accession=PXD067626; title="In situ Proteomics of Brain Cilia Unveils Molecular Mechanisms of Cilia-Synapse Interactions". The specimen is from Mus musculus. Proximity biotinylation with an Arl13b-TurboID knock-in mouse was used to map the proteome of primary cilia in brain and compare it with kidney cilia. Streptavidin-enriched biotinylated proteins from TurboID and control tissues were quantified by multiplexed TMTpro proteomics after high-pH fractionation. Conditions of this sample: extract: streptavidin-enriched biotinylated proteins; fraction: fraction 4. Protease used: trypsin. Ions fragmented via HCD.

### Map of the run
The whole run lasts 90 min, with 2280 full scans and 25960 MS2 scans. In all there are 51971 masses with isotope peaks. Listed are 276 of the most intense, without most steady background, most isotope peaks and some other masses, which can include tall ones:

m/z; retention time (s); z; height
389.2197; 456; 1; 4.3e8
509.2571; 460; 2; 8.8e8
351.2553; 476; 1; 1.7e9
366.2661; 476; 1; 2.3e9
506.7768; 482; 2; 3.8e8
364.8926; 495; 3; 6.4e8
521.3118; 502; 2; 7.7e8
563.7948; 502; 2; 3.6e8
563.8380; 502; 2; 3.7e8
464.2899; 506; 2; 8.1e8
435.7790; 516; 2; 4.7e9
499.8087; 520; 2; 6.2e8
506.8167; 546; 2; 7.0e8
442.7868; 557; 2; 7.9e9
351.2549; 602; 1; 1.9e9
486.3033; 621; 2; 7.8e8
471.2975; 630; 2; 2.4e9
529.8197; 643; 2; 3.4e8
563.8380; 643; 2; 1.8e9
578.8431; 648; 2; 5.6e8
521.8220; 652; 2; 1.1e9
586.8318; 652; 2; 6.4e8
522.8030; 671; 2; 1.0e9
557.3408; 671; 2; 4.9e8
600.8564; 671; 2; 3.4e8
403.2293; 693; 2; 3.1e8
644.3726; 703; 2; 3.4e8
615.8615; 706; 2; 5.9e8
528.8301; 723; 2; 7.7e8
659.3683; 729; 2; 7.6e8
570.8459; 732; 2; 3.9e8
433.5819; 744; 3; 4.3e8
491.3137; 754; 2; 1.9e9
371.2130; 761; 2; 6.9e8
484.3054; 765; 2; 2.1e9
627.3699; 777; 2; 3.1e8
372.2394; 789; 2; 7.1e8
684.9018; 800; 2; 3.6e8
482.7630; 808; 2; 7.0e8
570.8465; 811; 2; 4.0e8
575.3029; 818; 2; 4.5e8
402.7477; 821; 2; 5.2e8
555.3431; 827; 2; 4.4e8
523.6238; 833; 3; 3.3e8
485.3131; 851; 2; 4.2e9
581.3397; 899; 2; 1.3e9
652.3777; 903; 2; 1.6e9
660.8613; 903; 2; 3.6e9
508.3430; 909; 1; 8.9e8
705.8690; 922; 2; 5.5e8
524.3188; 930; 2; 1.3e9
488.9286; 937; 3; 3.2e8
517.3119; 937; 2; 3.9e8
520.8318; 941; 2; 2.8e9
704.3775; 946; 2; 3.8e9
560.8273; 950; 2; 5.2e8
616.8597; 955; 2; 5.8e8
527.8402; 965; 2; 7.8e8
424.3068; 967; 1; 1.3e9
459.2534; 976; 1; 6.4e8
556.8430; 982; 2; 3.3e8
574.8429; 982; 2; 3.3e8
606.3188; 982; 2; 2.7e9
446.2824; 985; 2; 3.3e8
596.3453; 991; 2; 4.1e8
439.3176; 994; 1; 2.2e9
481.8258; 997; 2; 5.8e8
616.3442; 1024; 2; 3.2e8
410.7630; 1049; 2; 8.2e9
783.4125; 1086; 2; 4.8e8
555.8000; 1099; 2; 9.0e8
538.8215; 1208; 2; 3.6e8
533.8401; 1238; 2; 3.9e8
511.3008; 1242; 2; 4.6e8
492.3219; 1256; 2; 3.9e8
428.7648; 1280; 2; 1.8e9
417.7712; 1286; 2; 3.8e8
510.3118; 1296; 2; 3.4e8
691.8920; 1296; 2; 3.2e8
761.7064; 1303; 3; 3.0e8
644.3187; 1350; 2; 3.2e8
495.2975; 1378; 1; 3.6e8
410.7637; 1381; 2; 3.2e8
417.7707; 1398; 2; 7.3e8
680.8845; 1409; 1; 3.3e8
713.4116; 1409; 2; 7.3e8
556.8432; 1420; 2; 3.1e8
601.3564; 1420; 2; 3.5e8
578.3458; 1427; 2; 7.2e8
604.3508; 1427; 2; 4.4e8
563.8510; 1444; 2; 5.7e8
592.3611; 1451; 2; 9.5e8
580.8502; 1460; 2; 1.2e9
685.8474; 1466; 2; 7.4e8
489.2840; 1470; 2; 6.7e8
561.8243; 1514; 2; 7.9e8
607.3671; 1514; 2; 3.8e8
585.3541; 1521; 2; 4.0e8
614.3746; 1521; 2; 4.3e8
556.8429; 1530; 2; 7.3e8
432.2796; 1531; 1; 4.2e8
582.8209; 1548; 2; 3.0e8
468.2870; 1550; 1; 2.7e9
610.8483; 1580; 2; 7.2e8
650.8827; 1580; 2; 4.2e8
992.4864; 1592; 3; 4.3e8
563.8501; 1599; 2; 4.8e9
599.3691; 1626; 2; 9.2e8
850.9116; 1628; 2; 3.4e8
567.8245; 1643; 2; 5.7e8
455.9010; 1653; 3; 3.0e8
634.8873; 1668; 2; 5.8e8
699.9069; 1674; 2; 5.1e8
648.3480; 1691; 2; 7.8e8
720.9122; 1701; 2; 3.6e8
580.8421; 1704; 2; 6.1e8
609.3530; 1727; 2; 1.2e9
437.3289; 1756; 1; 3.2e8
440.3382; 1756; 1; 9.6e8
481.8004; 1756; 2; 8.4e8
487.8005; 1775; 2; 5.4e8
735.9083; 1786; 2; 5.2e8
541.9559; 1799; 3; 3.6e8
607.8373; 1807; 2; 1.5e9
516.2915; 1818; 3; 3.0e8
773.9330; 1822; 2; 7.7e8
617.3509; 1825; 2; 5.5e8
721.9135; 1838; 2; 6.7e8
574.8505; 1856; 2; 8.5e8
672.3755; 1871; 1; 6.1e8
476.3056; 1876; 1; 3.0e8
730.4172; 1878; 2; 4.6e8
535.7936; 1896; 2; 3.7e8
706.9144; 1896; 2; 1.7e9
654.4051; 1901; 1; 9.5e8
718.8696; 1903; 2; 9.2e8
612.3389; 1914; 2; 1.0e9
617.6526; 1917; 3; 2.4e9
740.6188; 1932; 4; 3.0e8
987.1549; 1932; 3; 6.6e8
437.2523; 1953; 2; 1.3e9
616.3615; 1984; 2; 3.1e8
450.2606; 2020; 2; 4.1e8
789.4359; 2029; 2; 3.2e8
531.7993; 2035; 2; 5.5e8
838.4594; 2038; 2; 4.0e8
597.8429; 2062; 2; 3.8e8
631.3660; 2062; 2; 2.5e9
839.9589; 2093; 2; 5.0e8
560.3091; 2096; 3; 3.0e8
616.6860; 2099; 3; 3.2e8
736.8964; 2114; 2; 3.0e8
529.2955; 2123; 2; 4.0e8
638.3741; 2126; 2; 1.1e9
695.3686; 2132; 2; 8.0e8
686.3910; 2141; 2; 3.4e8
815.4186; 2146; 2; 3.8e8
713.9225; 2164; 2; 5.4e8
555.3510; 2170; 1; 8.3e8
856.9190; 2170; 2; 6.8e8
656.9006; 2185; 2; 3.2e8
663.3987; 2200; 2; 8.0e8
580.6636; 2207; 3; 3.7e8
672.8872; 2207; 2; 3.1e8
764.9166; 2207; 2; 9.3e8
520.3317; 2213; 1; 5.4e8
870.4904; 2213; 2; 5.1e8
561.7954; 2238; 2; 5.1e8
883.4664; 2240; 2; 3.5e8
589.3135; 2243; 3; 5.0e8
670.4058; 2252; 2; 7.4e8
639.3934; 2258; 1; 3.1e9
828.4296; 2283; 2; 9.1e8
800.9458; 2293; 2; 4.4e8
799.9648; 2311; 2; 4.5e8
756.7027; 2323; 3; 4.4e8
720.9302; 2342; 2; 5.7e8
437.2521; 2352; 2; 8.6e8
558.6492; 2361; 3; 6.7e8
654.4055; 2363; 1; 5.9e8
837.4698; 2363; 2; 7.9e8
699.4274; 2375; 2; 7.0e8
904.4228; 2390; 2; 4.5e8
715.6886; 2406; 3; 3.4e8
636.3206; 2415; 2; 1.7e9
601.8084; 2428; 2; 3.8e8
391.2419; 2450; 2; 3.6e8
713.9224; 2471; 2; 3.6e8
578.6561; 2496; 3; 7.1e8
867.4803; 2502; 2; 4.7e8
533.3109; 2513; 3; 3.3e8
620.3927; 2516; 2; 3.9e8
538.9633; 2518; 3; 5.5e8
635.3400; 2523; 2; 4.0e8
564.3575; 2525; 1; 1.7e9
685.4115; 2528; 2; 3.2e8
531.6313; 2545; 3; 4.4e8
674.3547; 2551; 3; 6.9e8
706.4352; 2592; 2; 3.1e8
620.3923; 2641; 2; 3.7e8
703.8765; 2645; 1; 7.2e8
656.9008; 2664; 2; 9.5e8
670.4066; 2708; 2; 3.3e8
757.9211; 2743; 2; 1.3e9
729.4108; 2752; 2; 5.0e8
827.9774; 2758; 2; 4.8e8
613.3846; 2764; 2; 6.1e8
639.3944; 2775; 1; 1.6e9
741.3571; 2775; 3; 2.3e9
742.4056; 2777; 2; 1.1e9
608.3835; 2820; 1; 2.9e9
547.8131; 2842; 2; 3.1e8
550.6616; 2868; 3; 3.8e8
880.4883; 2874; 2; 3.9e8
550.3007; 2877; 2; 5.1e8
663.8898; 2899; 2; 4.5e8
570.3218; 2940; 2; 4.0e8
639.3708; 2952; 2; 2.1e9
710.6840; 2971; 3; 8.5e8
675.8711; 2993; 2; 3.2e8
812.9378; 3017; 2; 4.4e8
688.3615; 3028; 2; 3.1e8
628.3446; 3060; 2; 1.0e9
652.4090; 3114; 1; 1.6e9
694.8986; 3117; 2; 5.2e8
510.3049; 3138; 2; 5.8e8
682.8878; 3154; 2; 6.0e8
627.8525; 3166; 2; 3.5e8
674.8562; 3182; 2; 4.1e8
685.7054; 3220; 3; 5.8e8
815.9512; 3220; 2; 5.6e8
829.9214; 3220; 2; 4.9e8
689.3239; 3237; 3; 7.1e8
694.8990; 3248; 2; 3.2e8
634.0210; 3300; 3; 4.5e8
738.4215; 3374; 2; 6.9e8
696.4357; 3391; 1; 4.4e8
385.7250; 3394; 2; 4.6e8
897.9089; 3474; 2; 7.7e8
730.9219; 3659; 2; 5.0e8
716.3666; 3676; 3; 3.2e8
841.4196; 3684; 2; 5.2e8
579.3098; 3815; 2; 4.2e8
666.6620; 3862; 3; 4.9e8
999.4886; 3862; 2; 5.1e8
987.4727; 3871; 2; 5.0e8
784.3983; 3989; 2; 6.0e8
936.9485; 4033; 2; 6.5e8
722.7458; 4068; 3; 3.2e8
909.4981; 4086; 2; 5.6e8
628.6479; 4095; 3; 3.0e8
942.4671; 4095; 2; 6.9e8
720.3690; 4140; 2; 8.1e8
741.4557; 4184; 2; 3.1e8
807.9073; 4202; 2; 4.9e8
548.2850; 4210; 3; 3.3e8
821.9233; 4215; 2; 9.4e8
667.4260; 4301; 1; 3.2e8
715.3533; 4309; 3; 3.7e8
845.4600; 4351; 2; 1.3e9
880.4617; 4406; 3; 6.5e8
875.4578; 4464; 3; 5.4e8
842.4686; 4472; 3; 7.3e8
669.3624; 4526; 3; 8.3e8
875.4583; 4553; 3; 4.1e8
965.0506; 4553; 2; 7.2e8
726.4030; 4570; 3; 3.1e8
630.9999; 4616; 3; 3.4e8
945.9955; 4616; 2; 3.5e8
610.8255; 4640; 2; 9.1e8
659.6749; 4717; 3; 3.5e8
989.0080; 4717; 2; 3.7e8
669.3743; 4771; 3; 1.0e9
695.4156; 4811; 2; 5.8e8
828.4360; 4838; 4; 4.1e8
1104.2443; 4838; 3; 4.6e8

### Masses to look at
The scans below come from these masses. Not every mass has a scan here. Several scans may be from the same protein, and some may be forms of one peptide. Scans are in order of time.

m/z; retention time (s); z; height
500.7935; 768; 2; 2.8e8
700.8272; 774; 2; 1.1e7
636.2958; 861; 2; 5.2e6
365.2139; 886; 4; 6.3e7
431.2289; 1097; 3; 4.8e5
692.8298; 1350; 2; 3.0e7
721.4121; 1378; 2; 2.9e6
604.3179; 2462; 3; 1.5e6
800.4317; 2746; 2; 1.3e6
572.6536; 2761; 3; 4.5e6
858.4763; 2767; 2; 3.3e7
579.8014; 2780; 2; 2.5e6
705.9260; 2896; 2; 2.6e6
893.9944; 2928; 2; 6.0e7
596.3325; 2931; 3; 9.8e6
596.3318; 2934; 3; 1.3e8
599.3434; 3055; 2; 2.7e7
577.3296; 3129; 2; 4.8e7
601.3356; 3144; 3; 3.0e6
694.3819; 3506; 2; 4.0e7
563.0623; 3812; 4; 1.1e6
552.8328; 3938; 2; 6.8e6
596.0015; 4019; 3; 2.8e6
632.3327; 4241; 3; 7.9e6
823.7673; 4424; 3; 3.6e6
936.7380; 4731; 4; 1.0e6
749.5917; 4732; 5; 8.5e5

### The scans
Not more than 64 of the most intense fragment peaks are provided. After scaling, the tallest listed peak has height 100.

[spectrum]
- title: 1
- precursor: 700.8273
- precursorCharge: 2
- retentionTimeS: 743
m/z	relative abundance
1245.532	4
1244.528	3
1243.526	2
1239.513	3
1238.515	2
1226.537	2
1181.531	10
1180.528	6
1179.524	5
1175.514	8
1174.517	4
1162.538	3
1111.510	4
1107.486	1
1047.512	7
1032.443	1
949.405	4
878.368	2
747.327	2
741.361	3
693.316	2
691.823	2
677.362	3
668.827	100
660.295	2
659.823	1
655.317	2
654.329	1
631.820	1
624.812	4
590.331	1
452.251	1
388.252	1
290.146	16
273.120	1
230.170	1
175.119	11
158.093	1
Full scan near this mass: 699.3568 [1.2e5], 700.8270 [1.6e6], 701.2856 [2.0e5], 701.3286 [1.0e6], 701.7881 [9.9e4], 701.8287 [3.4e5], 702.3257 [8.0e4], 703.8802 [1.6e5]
Potential peptides:
  (tmtpro)-M(ox)AMSPASDDR | confident
Protein: Glypican-1 (Gpc1, Q9QZF2)
Annotation: y1-NH3 158.093, y1 175.119, y2-NH3 273.120, y2 290.146, b1 452.251, b3-CH4SO 590.331, b3 654.329, y6 660.295, precursor-CH4SO++ 668.827, b4-CH4SO 677.362, precursor-H2O++ 691.823, b4 741.361, y7 747.327, y8 878.368, y9 949.405, b8-CH4SO 1047.512, b8 1111.510, b9-CH4SO 1162.538, b9 1226.537

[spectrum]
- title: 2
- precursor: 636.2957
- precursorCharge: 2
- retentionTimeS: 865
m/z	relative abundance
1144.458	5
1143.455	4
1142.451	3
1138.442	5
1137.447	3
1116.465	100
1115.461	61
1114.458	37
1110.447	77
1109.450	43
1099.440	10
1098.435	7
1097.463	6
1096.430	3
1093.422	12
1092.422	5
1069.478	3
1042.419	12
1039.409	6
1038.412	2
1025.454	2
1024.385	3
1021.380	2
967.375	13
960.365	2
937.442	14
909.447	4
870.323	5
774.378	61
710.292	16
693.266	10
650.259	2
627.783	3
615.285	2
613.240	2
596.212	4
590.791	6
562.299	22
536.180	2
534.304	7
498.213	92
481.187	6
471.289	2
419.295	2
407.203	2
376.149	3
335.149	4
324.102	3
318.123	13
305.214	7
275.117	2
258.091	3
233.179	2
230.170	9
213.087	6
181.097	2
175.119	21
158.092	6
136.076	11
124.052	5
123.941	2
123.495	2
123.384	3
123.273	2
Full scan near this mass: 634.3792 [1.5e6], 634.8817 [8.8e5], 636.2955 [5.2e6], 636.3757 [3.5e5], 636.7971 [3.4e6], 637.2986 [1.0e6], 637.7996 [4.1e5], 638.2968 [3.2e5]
Potential peptides:
  (tmtpro)-PC(cam)PDYC(cam)R | confident
Protein: Glypican-1 (Gpc1, Q9QZF2)
Annotation: imm. Y 136.076, y1-NH3 158.092, y1 175.119, intact tag 305.214, y2-NH3 318.123, y2 335.149, PDY internal 376.149, y3-NH3 481.187, y3 498.213, a2 534.304, C(cam)PDY internal 536.180, b2 562.299, y4-NH3 596.212, y4 613.240, precursor-NH3++ 627.783, y5-NH3 693.266, y5 710.292, b4 774.378, y6 870.323, a5 909.447, b5 937.442, a6 1069.478, b6 1097.463

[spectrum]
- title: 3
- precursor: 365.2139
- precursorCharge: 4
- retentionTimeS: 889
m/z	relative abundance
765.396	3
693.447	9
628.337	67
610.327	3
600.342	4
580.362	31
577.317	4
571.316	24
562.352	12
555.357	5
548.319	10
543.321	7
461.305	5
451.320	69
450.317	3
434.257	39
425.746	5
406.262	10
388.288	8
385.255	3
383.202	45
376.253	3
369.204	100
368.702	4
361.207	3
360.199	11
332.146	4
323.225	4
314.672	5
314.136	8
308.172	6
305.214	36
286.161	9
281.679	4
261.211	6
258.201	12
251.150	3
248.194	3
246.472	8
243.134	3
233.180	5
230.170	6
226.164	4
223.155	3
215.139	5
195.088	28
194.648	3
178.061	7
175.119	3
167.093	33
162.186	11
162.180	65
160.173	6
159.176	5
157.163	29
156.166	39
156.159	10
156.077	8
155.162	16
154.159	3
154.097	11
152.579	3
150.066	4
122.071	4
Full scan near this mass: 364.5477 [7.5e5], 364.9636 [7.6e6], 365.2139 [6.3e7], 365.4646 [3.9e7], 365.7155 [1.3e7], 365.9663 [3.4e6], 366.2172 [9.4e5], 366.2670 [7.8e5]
Potential peptides:
  (tmtpro)-EHGHLEK(tmtpro) | confident
Protein: Acetoacetyl-CoA synthetase (Aacs, Q9D2R0)
Annotation: y1++ 226.164, y2-H2O++ 281.679, b2++ 286.161, intact tag 305.214, GHL internal 308.172, b3++ 314.672, HGH internal 332.146, b4++ 383.202, a1 406.262, b1 434.257, y1 451.320, a2 543.321, y2-H2O 562.352, b2 571.316, y2 580.362, a3 600.342, b3-H2O 610.327, b3 628.337, y3 693.447, b4 765.396

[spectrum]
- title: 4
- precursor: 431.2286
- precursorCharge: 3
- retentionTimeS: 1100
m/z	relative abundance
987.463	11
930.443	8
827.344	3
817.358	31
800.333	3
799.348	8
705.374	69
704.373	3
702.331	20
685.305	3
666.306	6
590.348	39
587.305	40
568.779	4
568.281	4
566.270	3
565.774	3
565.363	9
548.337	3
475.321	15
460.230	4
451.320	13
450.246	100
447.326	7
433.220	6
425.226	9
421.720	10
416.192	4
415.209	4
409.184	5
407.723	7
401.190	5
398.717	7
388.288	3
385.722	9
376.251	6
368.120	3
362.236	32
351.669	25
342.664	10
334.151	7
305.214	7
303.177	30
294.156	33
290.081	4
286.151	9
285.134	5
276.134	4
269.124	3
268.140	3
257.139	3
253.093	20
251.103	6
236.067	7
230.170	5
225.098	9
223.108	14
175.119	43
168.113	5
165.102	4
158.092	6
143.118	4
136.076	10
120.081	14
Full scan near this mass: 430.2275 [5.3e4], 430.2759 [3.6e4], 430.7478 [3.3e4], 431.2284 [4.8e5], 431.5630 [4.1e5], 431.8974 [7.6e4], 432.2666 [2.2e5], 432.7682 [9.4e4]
Potential peptides:
  (tmtpro)-GIDDHFQR | confident
Protein: Glypican-1 (Gpc1, Q9QZF2)
Annotation: imm. F 120.081, y1-NH3 158.092, y1 175.119, DH-CO internal 225.098, DH internal 253.093, HF-CO internal 257.139, FQ internal 276.134, HF internal 285.134, y2-NH3 286.151, y4++ 294.156, y2 303.177, intact tag 305.214, y5-H2O++ 342.664, y5++ 351.669, b1 362.236, DDH internal 368.120, y6++ 409.184, b5++ 421.720, precursor-H2O+++ 425.226, y3-NH3 433.220, a2 447.326, y3 450.246, b2 475.321, y4 587.305, b3 590.348, y5-NH3 685.305, y5 702.331, b4 705.374, y6-H2O 799.348, y6-NH3 800.333, y6 817.358, y7 930.443

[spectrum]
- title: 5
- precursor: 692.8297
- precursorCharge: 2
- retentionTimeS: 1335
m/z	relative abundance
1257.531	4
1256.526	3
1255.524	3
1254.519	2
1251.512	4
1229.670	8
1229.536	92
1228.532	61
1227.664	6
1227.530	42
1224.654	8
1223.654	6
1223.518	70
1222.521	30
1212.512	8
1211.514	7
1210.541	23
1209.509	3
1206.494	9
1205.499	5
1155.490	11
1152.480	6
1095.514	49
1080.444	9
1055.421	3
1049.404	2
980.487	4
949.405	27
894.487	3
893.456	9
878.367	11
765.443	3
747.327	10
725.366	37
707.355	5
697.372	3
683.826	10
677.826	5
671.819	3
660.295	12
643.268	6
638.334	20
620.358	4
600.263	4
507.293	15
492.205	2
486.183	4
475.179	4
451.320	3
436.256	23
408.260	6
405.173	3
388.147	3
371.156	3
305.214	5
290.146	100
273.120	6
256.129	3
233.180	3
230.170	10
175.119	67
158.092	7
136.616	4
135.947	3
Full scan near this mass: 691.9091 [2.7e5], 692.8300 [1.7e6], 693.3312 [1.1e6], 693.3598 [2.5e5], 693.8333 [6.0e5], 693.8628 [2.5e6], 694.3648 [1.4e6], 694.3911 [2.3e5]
Against scan 1, this peptide measures about 16.00 Da lighter. Recurring here: scan 1's y1, y2, y6, y7, y8 and y9. Moved by the same mass: that scan's b1 to 436.256, b3 to 638.334, b4 to 725.366, b8 to 1095.514, b9 to 1210.541.
Potential peptides:
  (tmtpro)-MAMSPASDDR | confident
Protein: Glypican-1 (Gpc1, Q9QZF2)
Annotation: y1-NH3 158.092, y1 175.119, SPA internal 256.129, y2-NH3 273.120, y2 290.146, intact tag 305.214, PASD internal 371.156, y3-NH3 388.147, y3 405.173, a1 408.260, b1 436.256, y4-NH3 475.179, PASDD internal 486.183, y4 492.205, b2 507.293, b3 638.334, y6-NH3 643.268, y6 660.295, precursor-H2O++ 683.826, a4 697.372, b4-H2O 707.355, b4 725.366, y7 747.327, y8 878.367, b6 893.456, y9 949.405, b7 980.487, b8 1095.514, b9 1210.541

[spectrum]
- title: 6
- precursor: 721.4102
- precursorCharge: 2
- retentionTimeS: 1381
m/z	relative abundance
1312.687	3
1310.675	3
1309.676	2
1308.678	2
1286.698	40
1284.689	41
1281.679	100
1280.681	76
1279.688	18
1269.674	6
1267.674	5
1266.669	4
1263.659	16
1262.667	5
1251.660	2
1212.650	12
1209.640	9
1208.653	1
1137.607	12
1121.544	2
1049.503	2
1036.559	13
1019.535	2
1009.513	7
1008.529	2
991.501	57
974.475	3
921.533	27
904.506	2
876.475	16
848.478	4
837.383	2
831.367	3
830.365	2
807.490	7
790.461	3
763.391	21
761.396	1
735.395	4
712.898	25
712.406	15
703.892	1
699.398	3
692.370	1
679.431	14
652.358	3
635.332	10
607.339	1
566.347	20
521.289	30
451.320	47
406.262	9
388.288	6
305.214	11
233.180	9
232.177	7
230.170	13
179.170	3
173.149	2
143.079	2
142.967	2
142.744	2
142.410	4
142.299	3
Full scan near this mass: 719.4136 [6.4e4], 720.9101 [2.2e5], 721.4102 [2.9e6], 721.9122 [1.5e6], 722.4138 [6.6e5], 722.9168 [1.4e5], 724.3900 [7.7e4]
Potential peptides:
  (tmtpro)-TDNQLDK(tmtpro) | confident
Protein: Huntingtin-interacting protein 1-related protein (Hip1r, Q9JKY5)
Annotation: intact tag 305.214, b1 406.262, y1 451.320, b2 521.289, y2 566.347, a3 607.339, b3 635.332, y3 679.431, precursor-H2O++ 712.406, precursor-NH3++ 712.898, a4 735.395, b4 763.391, y4-NH3 790.461, y4 807.490, a5 848.478, b5 876.475, y5-NH3 904.506, y5 921.533, b6-NH3 974.475, b6 991.501, y6-NH3 1019.535, y6 1036.559

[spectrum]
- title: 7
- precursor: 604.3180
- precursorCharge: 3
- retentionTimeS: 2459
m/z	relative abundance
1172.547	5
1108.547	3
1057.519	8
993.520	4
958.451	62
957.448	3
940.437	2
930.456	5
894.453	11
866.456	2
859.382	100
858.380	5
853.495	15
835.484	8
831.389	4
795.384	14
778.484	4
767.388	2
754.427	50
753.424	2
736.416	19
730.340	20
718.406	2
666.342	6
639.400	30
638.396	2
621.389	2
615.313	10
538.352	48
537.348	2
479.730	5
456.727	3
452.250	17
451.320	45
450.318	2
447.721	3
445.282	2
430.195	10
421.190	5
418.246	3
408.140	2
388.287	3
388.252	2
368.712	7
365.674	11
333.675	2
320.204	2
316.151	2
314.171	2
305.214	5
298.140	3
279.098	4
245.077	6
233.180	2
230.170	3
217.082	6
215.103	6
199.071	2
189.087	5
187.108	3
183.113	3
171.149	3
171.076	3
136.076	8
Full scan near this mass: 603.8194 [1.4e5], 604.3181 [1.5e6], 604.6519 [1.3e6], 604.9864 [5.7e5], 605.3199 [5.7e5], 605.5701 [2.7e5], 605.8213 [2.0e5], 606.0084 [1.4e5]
Potential peptides:
  (tmtpro)-M(ox)YDEVVDTSK(tmtpro) | confident
Protein: Acetoacetyl-CoA synthetase (Aacs, Q9D2R0)
Annotation: imm. Y 136.076, TS-H2O internal 171.076, VD-CO internal 187.108, TS internal 189.087, DT-H2O internal 199.071, VD internal 215.103, DT internal 217.082, DE internal 245.077, YD internal 279.098, VDT-H2O internal 298.140, intact tag 305.214, VVD internal 314.171, VDT internal 316.151, y3++ 320.204, y4-H2O++ 368.712, YDE internal 408.140, y5-H2O++ 418.246, y1 451.320, b1 452.250, y2 538.352, b2 615.313, y3-H2O 621.389, y3 639.400, b3-CH4SO 666.342, b3 730.340, y4-H2O 736.416, y4 754.427, b4-CH4SO 795.384, a4 831.389, y5-H2O 835.484, y5 853.495, b4 859.382, b5-CH4SO 894.453, a5 930.456, b5-H2O 940.437, b5 958.451, b6-CH4SO 993.520, b6 1057.519, b7-CH4SO 1108.547, b7 1172.547

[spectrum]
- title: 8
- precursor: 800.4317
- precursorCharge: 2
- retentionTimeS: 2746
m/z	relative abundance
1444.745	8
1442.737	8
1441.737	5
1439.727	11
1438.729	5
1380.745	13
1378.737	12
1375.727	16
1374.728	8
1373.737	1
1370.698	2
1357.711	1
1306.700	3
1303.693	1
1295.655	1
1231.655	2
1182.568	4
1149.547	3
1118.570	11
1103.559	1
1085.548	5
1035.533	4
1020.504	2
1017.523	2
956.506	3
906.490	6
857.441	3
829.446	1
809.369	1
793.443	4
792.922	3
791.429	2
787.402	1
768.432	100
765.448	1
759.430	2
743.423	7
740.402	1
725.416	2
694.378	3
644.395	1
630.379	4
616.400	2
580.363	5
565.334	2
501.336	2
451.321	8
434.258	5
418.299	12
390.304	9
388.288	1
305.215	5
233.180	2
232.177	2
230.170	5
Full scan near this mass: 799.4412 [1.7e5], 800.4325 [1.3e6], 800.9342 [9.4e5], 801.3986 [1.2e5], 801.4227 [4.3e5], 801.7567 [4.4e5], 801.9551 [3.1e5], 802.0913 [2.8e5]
Potential peptides:
  (tmtpro)-IM(ox)EYYEK(tmtpro) | confident
Protein: V-type proton ATPase subunit E 1 (Atp6v1e1, P50518)
Annotation: intact tag 305.215, a1 390.304, b1 418.299, y1 451.321, b2-CH4SO 501.336, b2 565.334, y2 580.363, b3-CH4SO 630.379, b3 694.378, y3-H2O 725.416, y3 743.423, precursor-CH4SO++ 768.432, precursor-H2O++ 791.429, b4-CH4SO 793.443, a4 829.446, b4 857.441, y4 906.490, b5-CH4SO 956.506, y5-H2O 1017.523, b5 1020.504, y5 1035.533, b6-CH4SO 1085.548, y6-CH4SO 1118.570, b6 1149.547, y6 1182.568

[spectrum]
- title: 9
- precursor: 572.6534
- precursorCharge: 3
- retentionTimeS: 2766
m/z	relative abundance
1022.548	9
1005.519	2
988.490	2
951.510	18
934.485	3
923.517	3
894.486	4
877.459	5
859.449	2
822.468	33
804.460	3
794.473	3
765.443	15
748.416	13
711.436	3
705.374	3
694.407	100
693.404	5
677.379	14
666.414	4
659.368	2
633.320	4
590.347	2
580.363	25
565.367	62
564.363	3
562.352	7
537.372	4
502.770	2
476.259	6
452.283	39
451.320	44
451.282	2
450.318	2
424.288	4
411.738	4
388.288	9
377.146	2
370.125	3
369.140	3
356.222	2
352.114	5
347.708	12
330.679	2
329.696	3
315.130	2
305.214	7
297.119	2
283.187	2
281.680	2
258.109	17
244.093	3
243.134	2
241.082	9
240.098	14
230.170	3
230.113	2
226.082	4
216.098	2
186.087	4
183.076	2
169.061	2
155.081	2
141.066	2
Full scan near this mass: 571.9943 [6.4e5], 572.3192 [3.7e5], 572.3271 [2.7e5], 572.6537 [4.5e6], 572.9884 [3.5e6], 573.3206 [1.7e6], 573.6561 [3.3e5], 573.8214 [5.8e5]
Potential peptides:
  (tmtpro)-FIEQEANEK(tmtpro) | confident
Protein: V-type proton ATPase subunit E 1 (Atp6v1e1, P50518) (or a close relative)
Annotation: AN internal 186.087, NE-CO internal 216.098, NE-H2O internal 226.082, EQ-CO internal 230.113, EQ-H2O internal 240.098, IE internal 243.134, NE internal 244.093, EQ internal 258.109, y2-H2O++ 281.680, EAN-H2O internal 297.119, intact tag 305.214, EAN internal 315.130, y3++ 347.708, a1 424.288, y1 451.320, b1 452.283, y6-H2O++ 502.770, a2 537.372, y2-H2O 562.352, b2 565.367, y2 580.363, a3 666.414, y3-NH3 677.379, b3 694.407, y4-NH3 748.416, y4 765.443, a4 794.473, b4-H2O 804.460, b4 822.468, y5-NH3 877.459, y5 894.486, a5 923.517, b5-NH3 934.485, b5 951.510, b6-NH3 1005.519, b6 1022.548

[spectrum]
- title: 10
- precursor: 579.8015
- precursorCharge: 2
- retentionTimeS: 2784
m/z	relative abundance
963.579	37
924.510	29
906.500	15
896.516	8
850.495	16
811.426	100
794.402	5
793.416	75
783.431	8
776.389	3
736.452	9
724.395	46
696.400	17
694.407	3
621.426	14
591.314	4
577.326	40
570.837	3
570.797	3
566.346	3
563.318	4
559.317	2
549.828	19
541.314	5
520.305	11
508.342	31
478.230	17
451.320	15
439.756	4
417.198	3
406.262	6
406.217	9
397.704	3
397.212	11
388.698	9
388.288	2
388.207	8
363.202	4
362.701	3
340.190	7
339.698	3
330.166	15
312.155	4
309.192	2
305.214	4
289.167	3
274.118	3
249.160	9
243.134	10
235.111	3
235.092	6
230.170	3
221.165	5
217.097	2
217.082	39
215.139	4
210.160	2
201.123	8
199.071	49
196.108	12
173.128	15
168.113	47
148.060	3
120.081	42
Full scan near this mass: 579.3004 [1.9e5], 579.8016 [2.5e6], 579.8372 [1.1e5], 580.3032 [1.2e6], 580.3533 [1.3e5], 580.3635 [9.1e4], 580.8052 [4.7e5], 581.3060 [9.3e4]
Potential peptides:
  (tmtpro)-TNGFSLES | confident
Protein: Calpain-1 catalytic subunit (Capn1, O35350)
Annotation: imm. F 120.081, SL-CO internal 173.128, SL internal 201.123, LE-CO internal 215.139, y2-H2O 217.082, y2 235.092, LE internal 243.134, intact tag 305.214, y3-H2O 330.166, b1 406.262, y4-H2O 417.198, b2 520.305, b3-H2O 559.317, precursor-H2O++ 570.797, b3 577.326, a4 696.400, b4 724.395, a5 783.431, b5-H2O 793.416, b5-NH3 794.402, b5 811.426, a6 896.516, b6-H2O 906.500, b6 924.510

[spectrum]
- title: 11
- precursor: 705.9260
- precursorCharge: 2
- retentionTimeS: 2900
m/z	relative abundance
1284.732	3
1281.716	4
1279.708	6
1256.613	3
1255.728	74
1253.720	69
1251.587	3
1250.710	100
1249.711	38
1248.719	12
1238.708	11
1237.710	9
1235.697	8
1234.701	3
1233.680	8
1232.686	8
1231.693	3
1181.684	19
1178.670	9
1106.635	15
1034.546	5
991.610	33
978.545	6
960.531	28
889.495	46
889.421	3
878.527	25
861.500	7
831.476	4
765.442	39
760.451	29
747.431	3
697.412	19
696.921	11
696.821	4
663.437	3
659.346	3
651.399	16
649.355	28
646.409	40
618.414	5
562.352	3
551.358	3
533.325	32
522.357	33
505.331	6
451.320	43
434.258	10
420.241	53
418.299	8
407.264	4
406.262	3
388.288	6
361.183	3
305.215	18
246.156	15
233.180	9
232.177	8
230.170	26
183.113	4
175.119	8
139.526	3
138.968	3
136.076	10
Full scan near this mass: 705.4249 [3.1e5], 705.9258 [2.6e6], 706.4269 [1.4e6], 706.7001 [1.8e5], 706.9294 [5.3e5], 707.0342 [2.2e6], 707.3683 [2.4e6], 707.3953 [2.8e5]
Potential peptides:
  (tmtpro)-DLLNEAK(tmtpro) | confident
Protein: V-type proton ATPase subunit E 1 (Atp6v1e1, P50518)
Annotation: intact tag 305.215, b1 420.241, y1 451.320, a2 505.331, y2 522.357, b2 533.325, a3 618.414, b3 646.409, y3 651.399, precursor-H2O++ 696.921, precursor-NH3++ 697.412, y4-H2O 747.431, b4 760.451, y4 765.442, y5-NH3 861.500, y5 878.527, b5 889.495, b6 960.531, y6 991.610

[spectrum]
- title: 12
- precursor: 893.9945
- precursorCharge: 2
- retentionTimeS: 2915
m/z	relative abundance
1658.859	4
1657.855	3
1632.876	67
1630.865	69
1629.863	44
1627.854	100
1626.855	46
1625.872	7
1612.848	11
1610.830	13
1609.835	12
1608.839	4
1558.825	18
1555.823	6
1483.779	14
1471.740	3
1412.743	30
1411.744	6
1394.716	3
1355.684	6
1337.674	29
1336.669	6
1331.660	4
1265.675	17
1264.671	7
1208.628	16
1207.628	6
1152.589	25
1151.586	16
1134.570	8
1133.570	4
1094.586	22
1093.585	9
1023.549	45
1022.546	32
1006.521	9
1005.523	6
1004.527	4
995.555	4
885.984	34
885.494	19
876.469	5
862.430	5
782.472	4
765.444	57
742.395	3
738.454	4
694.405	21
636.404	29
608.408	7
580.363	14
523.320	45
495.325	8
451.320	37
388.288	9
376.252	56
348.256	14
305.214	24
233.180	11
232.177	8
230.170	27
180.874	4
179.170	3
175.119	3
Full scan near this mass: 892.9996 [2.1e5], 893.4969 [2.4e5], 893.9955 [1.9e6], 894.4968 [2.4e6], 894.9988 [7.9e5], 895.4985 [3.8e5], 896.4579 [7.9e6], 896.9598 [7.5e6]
Compared with scan 9, this peptide measures about 71.04 Da heavier. The peaks in common include scan 9's y1 and y2. Moved by the same mass: scan 9's b1 to 523.320 (b2 here), b2 to 636.404 (b3 here), b3 to 765.444 (b4 here), b5 to 1022.546 (b6 here), b6 to 1093.585 (b7 here).
Potential peptides:
  (tmtpro)-AFIEQEANEK(tmtpro) | confident
Protein: V-type proton ATPase subunit E 1 (Atp6v1e1, P50518) (or a close relative)
Annotation: intact tag 305.214, a1 348.256, b1 376.252, y1 451.320, a2 495.325, b2 523.320, y2 580.363, a3 608.408, b3 636.404, y3 694.405, b4 765.444, b6-NH3 1005.523, b6 1022.546, b7 1093.585, y7-H2O 1133.570, y7-NH3 1134.570, y7 1151.586, b8 1207.628, y8 1264.671, b9 1336.669, y9-NH3 1394.716, y9 1411.744

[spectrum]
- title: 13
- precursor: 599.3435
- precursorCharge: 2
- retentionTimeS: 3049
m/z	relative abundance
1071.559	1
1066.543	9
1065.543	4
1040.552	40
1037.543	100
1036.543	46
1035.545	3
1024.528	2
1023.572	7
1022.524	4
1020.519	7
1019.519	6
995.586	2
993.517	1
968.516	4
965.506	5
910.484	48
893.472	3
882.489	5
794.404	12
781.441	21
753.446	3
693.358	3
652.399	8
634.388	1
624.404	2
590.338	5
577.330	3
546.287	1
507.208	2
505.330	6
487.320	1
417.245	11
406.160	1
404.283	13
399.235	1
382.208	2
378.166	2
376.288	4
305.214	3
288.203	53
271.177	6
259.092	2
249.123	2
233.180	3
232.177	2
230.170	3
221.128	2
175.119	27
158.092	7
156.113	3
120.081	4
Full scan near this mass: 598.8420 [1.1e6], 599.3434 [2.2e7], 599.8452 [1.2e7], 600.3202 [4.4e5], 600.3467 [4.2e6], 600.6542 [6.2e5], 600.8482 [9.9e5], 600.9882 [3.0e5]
Potential peptides:
  (tmtpro)-VTFEELR | confident
Protein: Acetoacetyl-CoA synthetase (Aacs, Q9D2R0)
Annotation: imm. F 120.081, y1-NH3 158.092, y1 175.119, TF-CO internal 221.128, TF internal 249.123, EE internal 259.092, y2-NH3 271.177, y2 288.203, intact tag 305.214, a1 376.288, TFE internal 378.166, y3-H2O 399.235, b1 404.283, FEE internal 406.160, y3 417.245, b2-H2O 487.320, b2 505.330, TFEE internal 507.208, y4 546.287, precursor-H2O++ 590.338, a3 624.404, b3-H2O 634.388, b3 652.399, y5 693.358, a4 753.446, b4 781.441, y6 794.404, a5 882.489, b5 910.484, b6 1023.572

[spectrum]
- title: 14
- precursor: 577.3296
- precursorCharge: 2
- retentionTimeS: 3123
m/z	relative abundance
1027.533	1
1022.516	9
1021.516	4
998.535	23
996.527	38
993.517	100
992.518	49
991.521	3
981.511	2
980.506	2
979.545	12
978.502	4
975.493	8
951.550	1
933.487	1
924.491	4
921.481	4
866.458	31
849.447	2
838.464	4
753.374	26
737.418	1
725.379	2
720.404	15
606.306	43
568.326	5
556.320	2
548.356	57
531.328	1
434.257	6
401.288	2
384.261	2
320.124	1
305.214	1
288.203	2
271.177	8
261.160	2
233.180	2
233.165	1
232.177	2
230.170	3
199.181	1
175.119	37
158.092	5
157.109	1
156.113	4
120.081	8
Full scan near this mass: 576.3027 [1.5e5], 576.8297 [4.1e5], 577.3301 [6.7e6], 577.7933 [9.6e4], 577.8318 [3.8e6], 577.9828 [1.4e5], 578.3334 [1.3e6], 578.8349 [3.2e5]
Potential peptides:
  (tmtpro)-EGDFLLR | leaning
  (tmtpro)-EGDFLIR | doubtful
Protein: Calpain-1 catalytic subunit (Capn1, O35350) (or a close relative)
Annotation (top candidate): imm. F 120.081, y1-H2O 157.109, y1-NH3 158.092, y1 175.119, FL-CO internal 233.165, FL internal 261.160, y2-NH3 271.177, y2 288.203, intact tag 305.214, GDF internal 320.124, y3-NH3 384.261, y3 401.288, b1 434.257, y4-NH3 531.328, y4 548.356, precursor-H2O++ 568.326, b3 606.306, y6 720.404, a4 725.379, b4 753.374, a5 838.464, b5 866.458, a6 951.550, b6 979.545

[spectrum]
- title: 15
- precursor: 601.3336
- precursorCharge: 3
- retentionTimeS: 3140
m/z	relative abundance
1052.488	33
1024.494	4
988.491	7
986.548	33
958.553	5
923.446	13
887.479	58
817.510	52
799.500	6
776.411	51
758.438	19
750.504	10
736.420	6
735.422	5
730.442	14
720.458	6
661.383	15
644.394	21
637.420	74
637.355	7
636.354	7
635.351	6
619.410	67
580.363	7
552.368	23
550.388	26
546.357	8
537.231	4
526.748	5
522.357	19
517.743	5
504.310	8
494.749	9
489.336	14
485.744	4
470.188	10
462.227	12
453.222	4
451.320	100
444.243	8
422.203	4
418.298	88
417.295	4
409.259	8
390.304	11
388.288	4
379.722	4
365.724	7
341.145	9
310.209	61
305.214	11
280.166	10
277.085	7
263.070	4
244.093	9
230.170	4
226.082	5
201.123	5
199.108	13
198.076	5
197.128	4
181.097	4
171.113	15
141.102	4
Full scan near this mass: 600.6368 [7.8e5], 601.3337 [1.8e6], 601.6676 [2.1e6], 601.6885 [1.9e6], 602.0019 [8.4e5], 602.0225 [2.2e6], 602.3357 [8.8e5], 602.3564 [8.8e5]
Potential peptides:
  (tmtpro)-LAGDDM(ox)EISVK(tmtpro) | confident
Protein: Calpain-1 catalytic subunit (Capn1, O35350)
Annotation: IS internal 201.123, AGD internal 244.093, DM(ox) internal 263.070, M(ox)E internal 277.085, intact tag 305.214, y3-H2O++ 310.209, a1 390.304, b1 418.298, y1 451.320, b2 489.336, b3 546.357, y2 550.388, y3-H2O 619.410, y3 637.420, b4 661.383, y4 750.504, b5 776.411, b6 923.446, b7-CH4SO 988.491, a7 1024.494, b7 1052.488

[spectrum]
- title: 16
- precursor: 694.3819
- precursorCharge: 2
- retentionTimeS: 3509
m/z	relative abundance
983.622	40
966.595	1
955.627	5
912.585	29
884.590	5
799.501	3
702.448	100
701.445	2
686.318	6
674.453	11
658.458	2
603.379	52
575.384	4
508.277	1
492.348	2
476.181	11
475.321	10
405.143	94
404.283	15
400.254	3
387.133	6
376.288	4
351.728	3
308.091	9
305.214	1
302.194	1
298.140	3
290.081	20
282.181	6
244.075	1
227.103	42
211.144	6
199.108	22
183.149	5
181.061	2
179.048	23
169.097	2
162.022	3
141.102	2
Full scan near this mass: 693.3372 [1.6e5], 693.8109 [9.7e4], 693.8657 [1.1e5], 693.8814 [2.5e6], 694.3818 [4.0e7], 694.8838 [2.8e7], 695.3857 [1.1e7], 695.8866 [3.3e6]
Potential peptides:
  (tmtpro)-VAQVPLAPEC(cam) | confident
Protein: Glypican-1 (Gpc1, Q9QZF2)
Annotation: AP-CO internal 141.102, AP internal 169.097, y1 179.048, PL-CO internal 183.149, PE-CO internal 199.108, PL internal 211.144, PE internal 227.103, PLA internal 282.181, y2-H2O 290.081, APE internal 298.140, intact tag 305.214, y2 308.091, a1 376.288, y3-H2O 387.133, b1 404.283, y3 405.143, b2 475.321, y4 476.181, PLAPE internal 508.277, a3 575.384, b3 603.379, a4 674.453, y6 686.318, b4 702.448, b5 799.501, a6 884.590, b6 912.585, a7 955.627, b7-NH3 966.595, b7 983.622

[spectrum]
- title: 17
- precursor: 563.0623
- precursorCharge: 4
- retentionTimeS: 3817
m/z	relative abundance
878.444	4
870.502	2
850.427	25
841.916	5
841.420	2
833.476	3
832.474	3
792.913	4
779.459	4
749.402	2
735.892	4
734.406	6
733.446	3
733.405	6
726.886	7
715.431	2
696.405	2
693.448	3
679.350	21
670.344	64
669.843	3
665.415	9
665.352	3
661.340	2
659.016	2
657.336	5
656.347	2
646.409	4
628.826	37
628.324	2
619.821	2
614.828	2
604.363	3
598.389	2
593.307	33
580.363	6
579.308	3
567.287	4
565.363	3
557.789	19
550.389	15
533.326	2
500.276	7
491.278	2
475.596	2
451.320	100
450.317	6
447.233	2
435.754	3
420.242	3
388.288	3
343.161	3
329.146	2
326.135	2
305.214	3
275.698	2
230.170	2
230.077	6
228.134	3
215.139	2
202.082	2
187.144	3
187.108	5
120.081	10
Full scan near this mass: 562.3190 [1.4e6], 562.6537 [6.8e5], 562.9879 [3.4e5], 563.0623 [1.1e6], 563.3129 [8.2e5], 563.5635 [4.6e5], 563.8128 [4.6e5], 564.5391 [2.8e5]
Potential peptides:
  (tmtpro)-DLLSHEDAATLNDVK(tmtpro) | confident
Protein: Calcium uniporter protein, mitochondrial (Mcu, Q3UMR5)
Annotation: TL-CO internal 187.144, ND-CO internal 202.082, TL internal 215.139, LN internal 228.134, ND internal 230.077, y2++ 275.698, intact tag 305.214, NDV internal 329.146, LND internal 343.161, b1 420.242, b5++ 435.754, y1 451.320, b6++ 500.276, b2 533.326, y2 550.389, b7++ 557.789, b8++ 593.307, b9-H2O++ 619.821, b9++ 628.826, b3 646.409, y3 665.415, b10-H2O++ 670.344, b10++ 679.350, b4-H2O 715.431, b11-H2O++ 726.886, b4 733.446, b11++ 735.892, y4 779.459, b12++ 792.913, b13-H2O++ 841.420, b13-NH3++ 841.916, b13++ 850.427, b5 870.502
Further peaks fit a co-eluting peptide: (tmtpro)-DAIEVC(cam)LEK(tmtpro)/3 at m/z 562.32, with b2 491.278, y2 580.363, b3 604.363, y3 693.448, b4 733.405, b5 832.474

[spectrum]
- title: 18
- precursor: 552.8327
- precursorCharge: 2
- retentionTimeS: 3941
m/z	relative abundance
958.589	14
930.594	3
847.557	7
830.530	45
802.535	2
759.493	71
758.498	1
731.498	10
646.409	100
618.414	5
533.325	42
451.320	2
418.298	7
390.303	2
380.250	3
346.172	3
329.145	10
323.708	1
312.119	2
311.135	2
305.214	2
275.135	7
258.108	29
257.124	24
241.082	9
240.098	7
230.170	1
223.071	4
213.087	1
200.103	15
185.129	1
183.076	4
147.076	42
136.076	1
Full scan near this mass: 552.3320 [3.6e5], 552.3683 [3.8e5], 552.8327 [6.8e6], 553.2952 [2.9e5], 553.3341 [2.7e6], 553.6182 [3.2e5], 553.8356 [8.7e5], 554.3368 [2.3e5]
Potential peptides:
  (tmtpro)-LDLIAQQ | confident
Protein: V-type proton ATPase subunit E 1 (Atp6v1e1, P50518) (or a close relative)
Annotation: y1 147.076, IA internal 185.129, AQ internal 200.103, y2-H2O 257.124, y2-NH3 258.108, y2 275.135, intact tag 305.214, y3-NH3 329.145, y3 346.172, a1 390.303, b1 418.298, b2 533.325, a3 618.414, b3 646.409, a4 731.498, b4 759.493, a5 802.535, b5 830.530, a6 930.594, b6 958.589

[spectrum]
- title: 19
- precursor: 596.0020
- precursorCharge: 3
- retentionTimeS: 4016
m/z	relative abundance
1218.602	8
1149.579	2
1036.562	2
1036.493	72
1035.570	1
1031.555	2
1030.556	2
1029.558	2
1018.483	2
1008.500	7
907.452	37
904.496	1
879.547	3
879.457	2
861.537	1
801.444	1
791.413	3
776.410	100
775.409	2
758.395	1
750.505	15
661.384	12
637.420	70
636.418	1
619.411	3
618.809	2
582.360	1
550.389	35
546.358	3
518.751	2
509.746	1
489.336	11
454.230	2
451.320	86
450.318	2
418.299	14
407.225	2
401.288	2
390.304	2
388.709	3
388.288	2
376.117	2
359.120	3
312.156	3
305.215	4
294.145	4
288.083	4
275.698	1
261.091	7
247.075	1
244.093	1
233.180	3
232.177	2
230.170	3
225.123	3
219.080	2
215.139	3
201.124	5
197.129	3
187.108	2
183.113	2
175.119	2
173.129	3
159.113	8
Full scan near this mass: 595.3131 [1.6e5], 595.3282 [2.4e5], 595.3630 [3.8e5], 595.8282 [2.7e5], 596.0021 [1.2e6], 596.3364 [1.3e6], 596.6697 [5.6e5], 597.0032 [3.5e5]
Against scan 15, the neutral mass is about 15.99 Da lighter. Shared peaks include that scan's b2, b3, b4, b5, y1, y2, y3 and y4. Moved by the same mass: scan 15's b6 to 907.452, b7 to 1036.493.
Potential peptides:
  (tmtpro)-LAGDDMEISVK(tmtpro) | confident
Protein: Calpain-1 catalytic subunit (Capn1, O35350)
Annotation: SV-CO internal 159.113, IS-CO internal 173.129, IS-H2O internal 183.113, SV internal 187.108, IS internal 201.124, DM-CO internal 219.080, AGD internal 244.093, DM internal 247.075, ME internal 261.091, y2++ 275.698, GDD internal 288.083, intact tag 305.215, AGDD internal 359.120, DME internal 376.117, a1 390.304, b1 418.299, y1 451.320, b2 489.336, b3 546.358, y2 550.389, y3-H2O 619.411, y3 637.420, b4 661.384, y4 750.505, b5-H2O 758.395, b5 776.410, y5-H2O 861.537, a6 879.457, y5 879.547, b6 907.452, a7 1008.500, b7-H2O 1018.483, b7 1036.493, b8 1149.579, b9-H2O 1218.602

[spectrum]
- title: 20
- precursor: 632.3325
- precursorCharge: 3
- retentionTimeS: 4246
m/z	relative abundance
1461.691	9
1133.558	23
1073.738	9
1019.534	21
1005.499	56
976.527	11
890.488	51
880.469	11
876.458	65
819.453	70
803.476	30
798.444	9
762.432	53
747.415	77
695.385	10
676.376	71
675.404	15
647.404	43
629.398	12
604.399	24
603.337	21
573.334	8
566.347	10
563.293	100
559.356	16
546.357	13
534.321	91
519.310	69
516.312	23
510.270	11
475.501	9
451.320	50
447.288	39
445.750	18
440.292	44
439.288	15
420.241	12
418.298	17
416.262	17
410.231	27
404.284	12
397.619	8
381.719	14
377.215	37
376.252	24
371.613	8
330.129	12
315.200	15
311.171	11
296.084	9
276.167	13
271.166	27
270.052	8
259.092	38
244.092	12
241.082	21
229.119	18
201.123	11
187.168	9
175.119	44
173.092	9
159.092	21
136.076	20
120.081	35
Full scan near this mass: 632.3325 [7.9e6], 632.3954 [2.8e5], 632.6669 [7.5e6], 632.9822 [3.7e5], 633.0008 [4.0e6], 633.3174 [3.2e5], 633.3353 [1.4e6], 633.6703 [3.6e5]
Potential peptides:
  (tmtpro)-AASLDGAEEALWTTR | confident
Protein: Long-chain-fatty-acid--CoA ligase ACSBG1 (Acsbg1, Q99PU5)
Annotation: imm. W 159.092, y1 175.119, SL internal 201.123, LD internal 229.119, EE-H2O internal 241.082, DGA internal 244.092, EE internal 259.092, y2 276.167, AEE internal 330.129, b1 376.252, y3 377.215, b2 447.288, b3-H2O 516.312, b3 534.321, y4 563.293, b4-H2O 629.398, b4 647.404, y5 676.376, y6 747.415, b5 762.432, b6 819.453, y7 876.458, b7 890.488, y8 1005.499, b8 1019.534, y10 1133.558

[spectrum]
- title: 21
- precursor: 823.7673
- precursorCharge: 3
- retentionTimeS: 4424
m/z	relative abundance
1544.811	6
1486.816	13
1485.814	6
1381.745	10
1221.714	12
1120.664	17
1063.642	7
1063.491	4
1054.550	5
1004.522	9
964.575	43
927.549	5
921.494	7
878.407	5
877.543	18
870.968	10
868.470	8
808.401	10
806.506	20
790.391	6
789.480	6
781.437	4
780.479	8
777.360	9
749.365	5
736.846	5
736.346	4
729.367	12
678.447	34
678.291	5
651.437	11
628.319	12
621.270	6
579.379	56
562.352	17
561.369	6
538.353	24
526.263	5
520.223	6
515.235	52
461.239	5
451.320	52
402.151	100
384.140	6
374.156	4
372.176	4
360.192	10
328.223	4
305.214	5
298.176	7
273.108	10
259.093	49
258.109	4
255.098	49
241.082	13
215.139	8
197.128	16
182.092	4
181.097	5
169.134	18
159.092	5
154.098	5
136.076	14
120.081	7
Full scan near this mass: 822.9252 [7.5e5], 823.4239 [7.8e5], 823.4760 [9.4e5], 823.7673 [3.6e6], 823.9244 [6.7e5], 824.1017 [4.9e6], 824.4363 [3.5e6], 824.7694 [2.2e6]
Potential peptides:
  (ac)-TEELITPVYC(cam)TGVSAQVQK(tmtpro) | confident
Protein: Calpain-1 catalytic subunit (Capn1, O35350)
Annotation: imm. Y 136.076, PV-CO internal 169.134, PV internal 197.128, IT internal 215.139, EE-H2O internal 241.082, b2-H2O 255.098, EE internal 259.093, b2 273.108, TPV internal 298.176, intact tag 305.214, LIT internal 328.223, PVY internal 360.192, EEL internal 372.176, a3 374.156, b3-H2O 384.140, b3 402.151, y1 451.320, TPVY internal 461.239, b4 515.235, PVYC(cam) internal 520.223, y2-H2O 561.369, y2-NH3 562.352, y2 579.379, PVYC(cam)T internal 621.270, b5 628.319, PVYC(cam)TG internal 678.291, y3 678.447, b6 729.367, y4-NH3 789.480, y4 806.506, b7-H2O 808.401, y13++ 870.968, y5 877.543, y14++ 921.494, y6 964.575, y7 1063.642, y8 1120.664, y9 1221.714, y10 1381.745, y11 1544.811

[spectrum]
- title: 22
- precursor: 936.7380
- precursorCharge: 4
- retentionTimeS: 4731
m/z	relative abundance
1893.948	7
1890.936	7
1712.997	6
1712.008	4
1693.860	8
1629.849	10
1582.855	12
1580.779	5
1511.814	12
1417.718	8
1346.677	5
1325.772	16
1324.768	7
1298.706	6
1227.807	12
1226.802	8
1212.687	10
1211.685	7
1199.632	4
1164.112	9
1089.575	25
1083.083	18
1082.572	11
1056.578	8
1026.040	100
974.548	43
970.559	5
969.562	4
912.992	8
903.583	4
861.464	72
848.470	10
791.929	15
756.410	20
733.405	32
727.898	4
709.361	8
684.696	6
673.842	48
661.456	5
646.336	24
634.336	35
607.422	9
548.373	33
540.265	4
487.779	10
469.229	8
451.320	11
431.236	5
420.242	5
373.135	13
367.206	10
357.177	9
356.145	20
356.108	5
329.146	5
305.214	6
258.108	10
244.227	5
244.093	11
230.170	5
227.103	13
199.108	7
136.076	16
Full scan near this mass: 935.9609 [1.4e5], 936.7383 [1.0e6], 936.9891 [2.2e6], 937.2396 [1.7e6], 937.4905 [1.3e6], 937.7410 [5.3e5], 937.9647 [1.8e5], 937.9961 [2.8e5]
Potential peptides:
  (tmtpro)-DVDVQIDQEAYLPEEIAGGVEIYNGDRK(tmtpro) | confident
Protein: V-type proton ATPase subunit E 1 (Atp6v1e1, P50518)
Annotation: imm. Y 136.076, PE-CO internal 199.108, PE internal 227.103, DQ internal 244.093, QE internal 258.108, intact tag 305.214, QEA internal 329.146, PEE internal 356.145, QID internal 357.177, DQE internal 373.135, b1 420.242, y1 451.320, LPEE internal 469.229, PEEIA internal 540.265, y2 607.422, b3 634.336, y10++ 727.898, b4 733.405, y11++ 756.410, y12++ 791.929, y13++ 848.470, b5 861.464, y14++ 912.992, b6 974.548, y16++ 1026.040, y6 1056.578, b7 1089.575, y18++ 1164.112, y19++ 1199.632, y8 1298.706, b9 1346.677, b10 1417.718, y11 1511.814, b11 1580.779, y12 1582.855, b12 1693.860

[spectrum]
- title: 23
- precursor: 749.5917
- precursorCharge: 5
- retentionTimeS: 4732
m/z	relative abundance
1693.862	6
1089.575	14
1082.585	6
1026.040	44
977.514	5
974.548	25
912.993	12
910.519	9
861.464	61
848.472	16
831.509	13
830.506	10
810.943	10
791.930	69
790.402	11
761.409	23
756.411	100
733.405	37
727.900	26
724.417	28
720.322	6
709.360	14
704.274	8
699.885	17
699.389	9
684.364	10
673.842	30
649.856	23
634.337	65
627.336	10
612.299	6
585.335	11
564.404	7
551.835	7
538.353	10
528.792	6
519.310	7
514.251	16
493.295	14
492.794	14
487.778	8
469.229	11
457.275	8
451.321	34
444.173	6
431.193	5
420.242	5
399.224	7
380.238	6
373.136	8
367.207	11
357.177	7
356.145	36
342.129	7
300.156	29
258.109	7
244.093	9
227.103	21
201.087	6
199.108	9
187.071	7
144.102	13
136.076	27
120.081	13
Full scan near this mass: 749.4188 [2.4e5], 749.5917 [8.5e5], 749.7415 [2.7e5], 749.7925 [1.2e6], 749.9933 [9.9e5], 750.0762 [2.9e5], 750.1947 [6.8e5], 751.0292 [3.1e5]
The same neutral mass as scan 22, in a different charge state and at about the same time. Shared peaks include scan 22's b12, y1, y10++, y11++, y12++, y13++, y14++ and y16++.
Potential peptides:
  (tmtpro)-DVDVQIDQEAYLPEEIAGGVEIYNGDRK(tmtpro) | confident
Protein: V-type proton ATPase subunit E 1 (Atp6v1e1, P50518)
Annotation: imm. Y 136.076, PE-CO internal 199.108, EA internal 201.087, PE internal 227.103, DQ internal 244.093, QE internal 258.109, PEE internal 356.145, QID internal 357.177, DQE internal 373.136, GVEI internal 399.224, b1 420.242, DQEA internal 444.173, y1 451.321, LPEE internal 469.229, b2 519.310, y6++ 528.792, y7++ 585.335, b3 634.337, y8++ 649.856, y16+++ 684.364, y9++ 699.389, y10++ 727.900, b4 733.405, y11++ 756.411, y12++ 791.930, y13++ 848.472, b5 861.464, y14++ 912.993, b6 974.548, y15++ 977.514, y16++ 1026.040, y17++ 1082.585, b7 1089.575, b12 1693.862

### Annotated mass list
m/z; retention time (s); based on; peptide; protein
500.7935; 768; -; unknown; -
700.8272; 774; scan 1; (tmtpro)-M(ox)AMSPASDDR; Gpc1
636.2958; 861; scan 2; (tmtpro)-PC(cam)PDYC(cam)R; Gpc1
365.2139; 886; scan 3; (tmtpro)-EHGHLEK(tmtpro); Aacs
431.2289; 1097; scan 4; (tmtpro)-GIDDHFQR; Gpc1
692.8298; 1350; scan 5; (tmtpro)-MAMSPASDDR; Gpc1
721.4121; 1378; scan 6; (tmtpro)-TDNQLDK(tmtpro); Hip1r
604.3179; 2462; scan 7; (tmtpro)-M(ox)YDEVVDTSK(tmtpro); Aacs
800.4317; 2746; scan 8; (tmtpro)-IM(ox)EYYEK(tmtpro); Atp6v1e1
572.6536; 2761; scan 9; (tmtpro)-FIEQEANEK(tmtpro); Atp6v1e1 (or a close relative)
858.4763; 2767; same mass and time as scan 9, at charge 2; (tmtpro)-FIEQEANEK(tmtpro); Atp6v1e1 (or a close relative)
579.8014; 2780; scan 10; (tmtpro)-TNGFSLES; Capn1
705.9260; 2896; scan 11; (tmtpro)-DLLNEAK(tmtpro); Atp6v1e1
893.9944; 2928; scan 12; (tmtpro)-AFIEQEANEK(tmtpro); Atp6v1e1 (or a close relative)
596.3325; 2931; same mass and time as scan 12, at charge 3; (tmtpro)-AFIEQEANEK(tmtpro); Atp6v1e1 (or a close relative)
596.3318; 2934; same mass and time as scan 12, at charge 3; (tmtpro)-AFIEQEANEK(tmtpro); Atp6v1e1 (or a close relative)
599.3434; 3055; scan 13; (tmtpro)-VTFEELR; Aacs
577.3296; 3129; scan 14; (tmtpro)-EGDFLLR (I or L uncertain); Capn1 (or a close relative)
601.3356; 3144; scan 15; (tmtpro)-LAGDDM(ox)EISVK(tmtpro); Capn1
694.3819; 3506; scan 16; (tmtpro)-VAQVPLAPEC(cam); Gpc1
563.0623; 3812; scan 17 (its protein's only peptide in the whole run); (tmtpro)-DLLSHEDAATLNDVK(tmtpro); Mcu (rests on one peptide)
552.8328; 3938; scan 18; (tmtpro)-LDLIAQQ; Atp6v1e1 (or a close relative)
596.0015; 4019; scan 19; (tmtpro)-LAGDDMEISVK(tmtpro); Capn1
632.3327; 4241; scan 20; (tmtpro)-AASLDGAEEALWTTR; Acsbg1
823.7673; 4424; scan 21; (ac)-TEELITPVYC(cam)TGVSAQVQK(tmtpro); Capn1
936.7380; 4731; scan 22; (tmtpro)-DVDVQIDQEAYLPEEIAGGVEIYNGDRK(tmtpro); Atp6v1e1
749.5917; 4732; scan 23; (tmtpro)-DVDVQIDQEAYLPEEIAGGVEIYNGDRK(tmtpro); Atp6v1e1

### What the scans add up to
- Scans 1, 2, 4, 5 and 16: 4 peptides of Glypican-1 (Gpc1, Q9QZF2). These scans cover residues 106-113, 236-245, 266-272 and 404-413 of its 557 residues.
- Scans 3, 7 and 13: 3 peptides of Acetoacetyl-CoA synthetase (Aacs, Q9D2R0). These scans cover residues 76-85, 129-135 and 216-222 of its 672 residues.
- Scans 8, 9, 11, 12, 18, 22 and 23: 6 peptides of V-type proton ATPase subunit E 1 (Atp6v1e1, P50518). These scans cover residues 17-26, 53-59, 93-99, 162-189 and 200-206 of its 226 residues. 3 of the peptides could also come from a close relative.
- Scans 10, 14, 15, 19 and 21: 4 peptides of Calpain-1 catalytic subunit (Capn1, O35350). These scans cover residues 2-20, 505-511, 553-563 and 581-588 of its 713 residues. 1 of the peptides could also come from a close relative.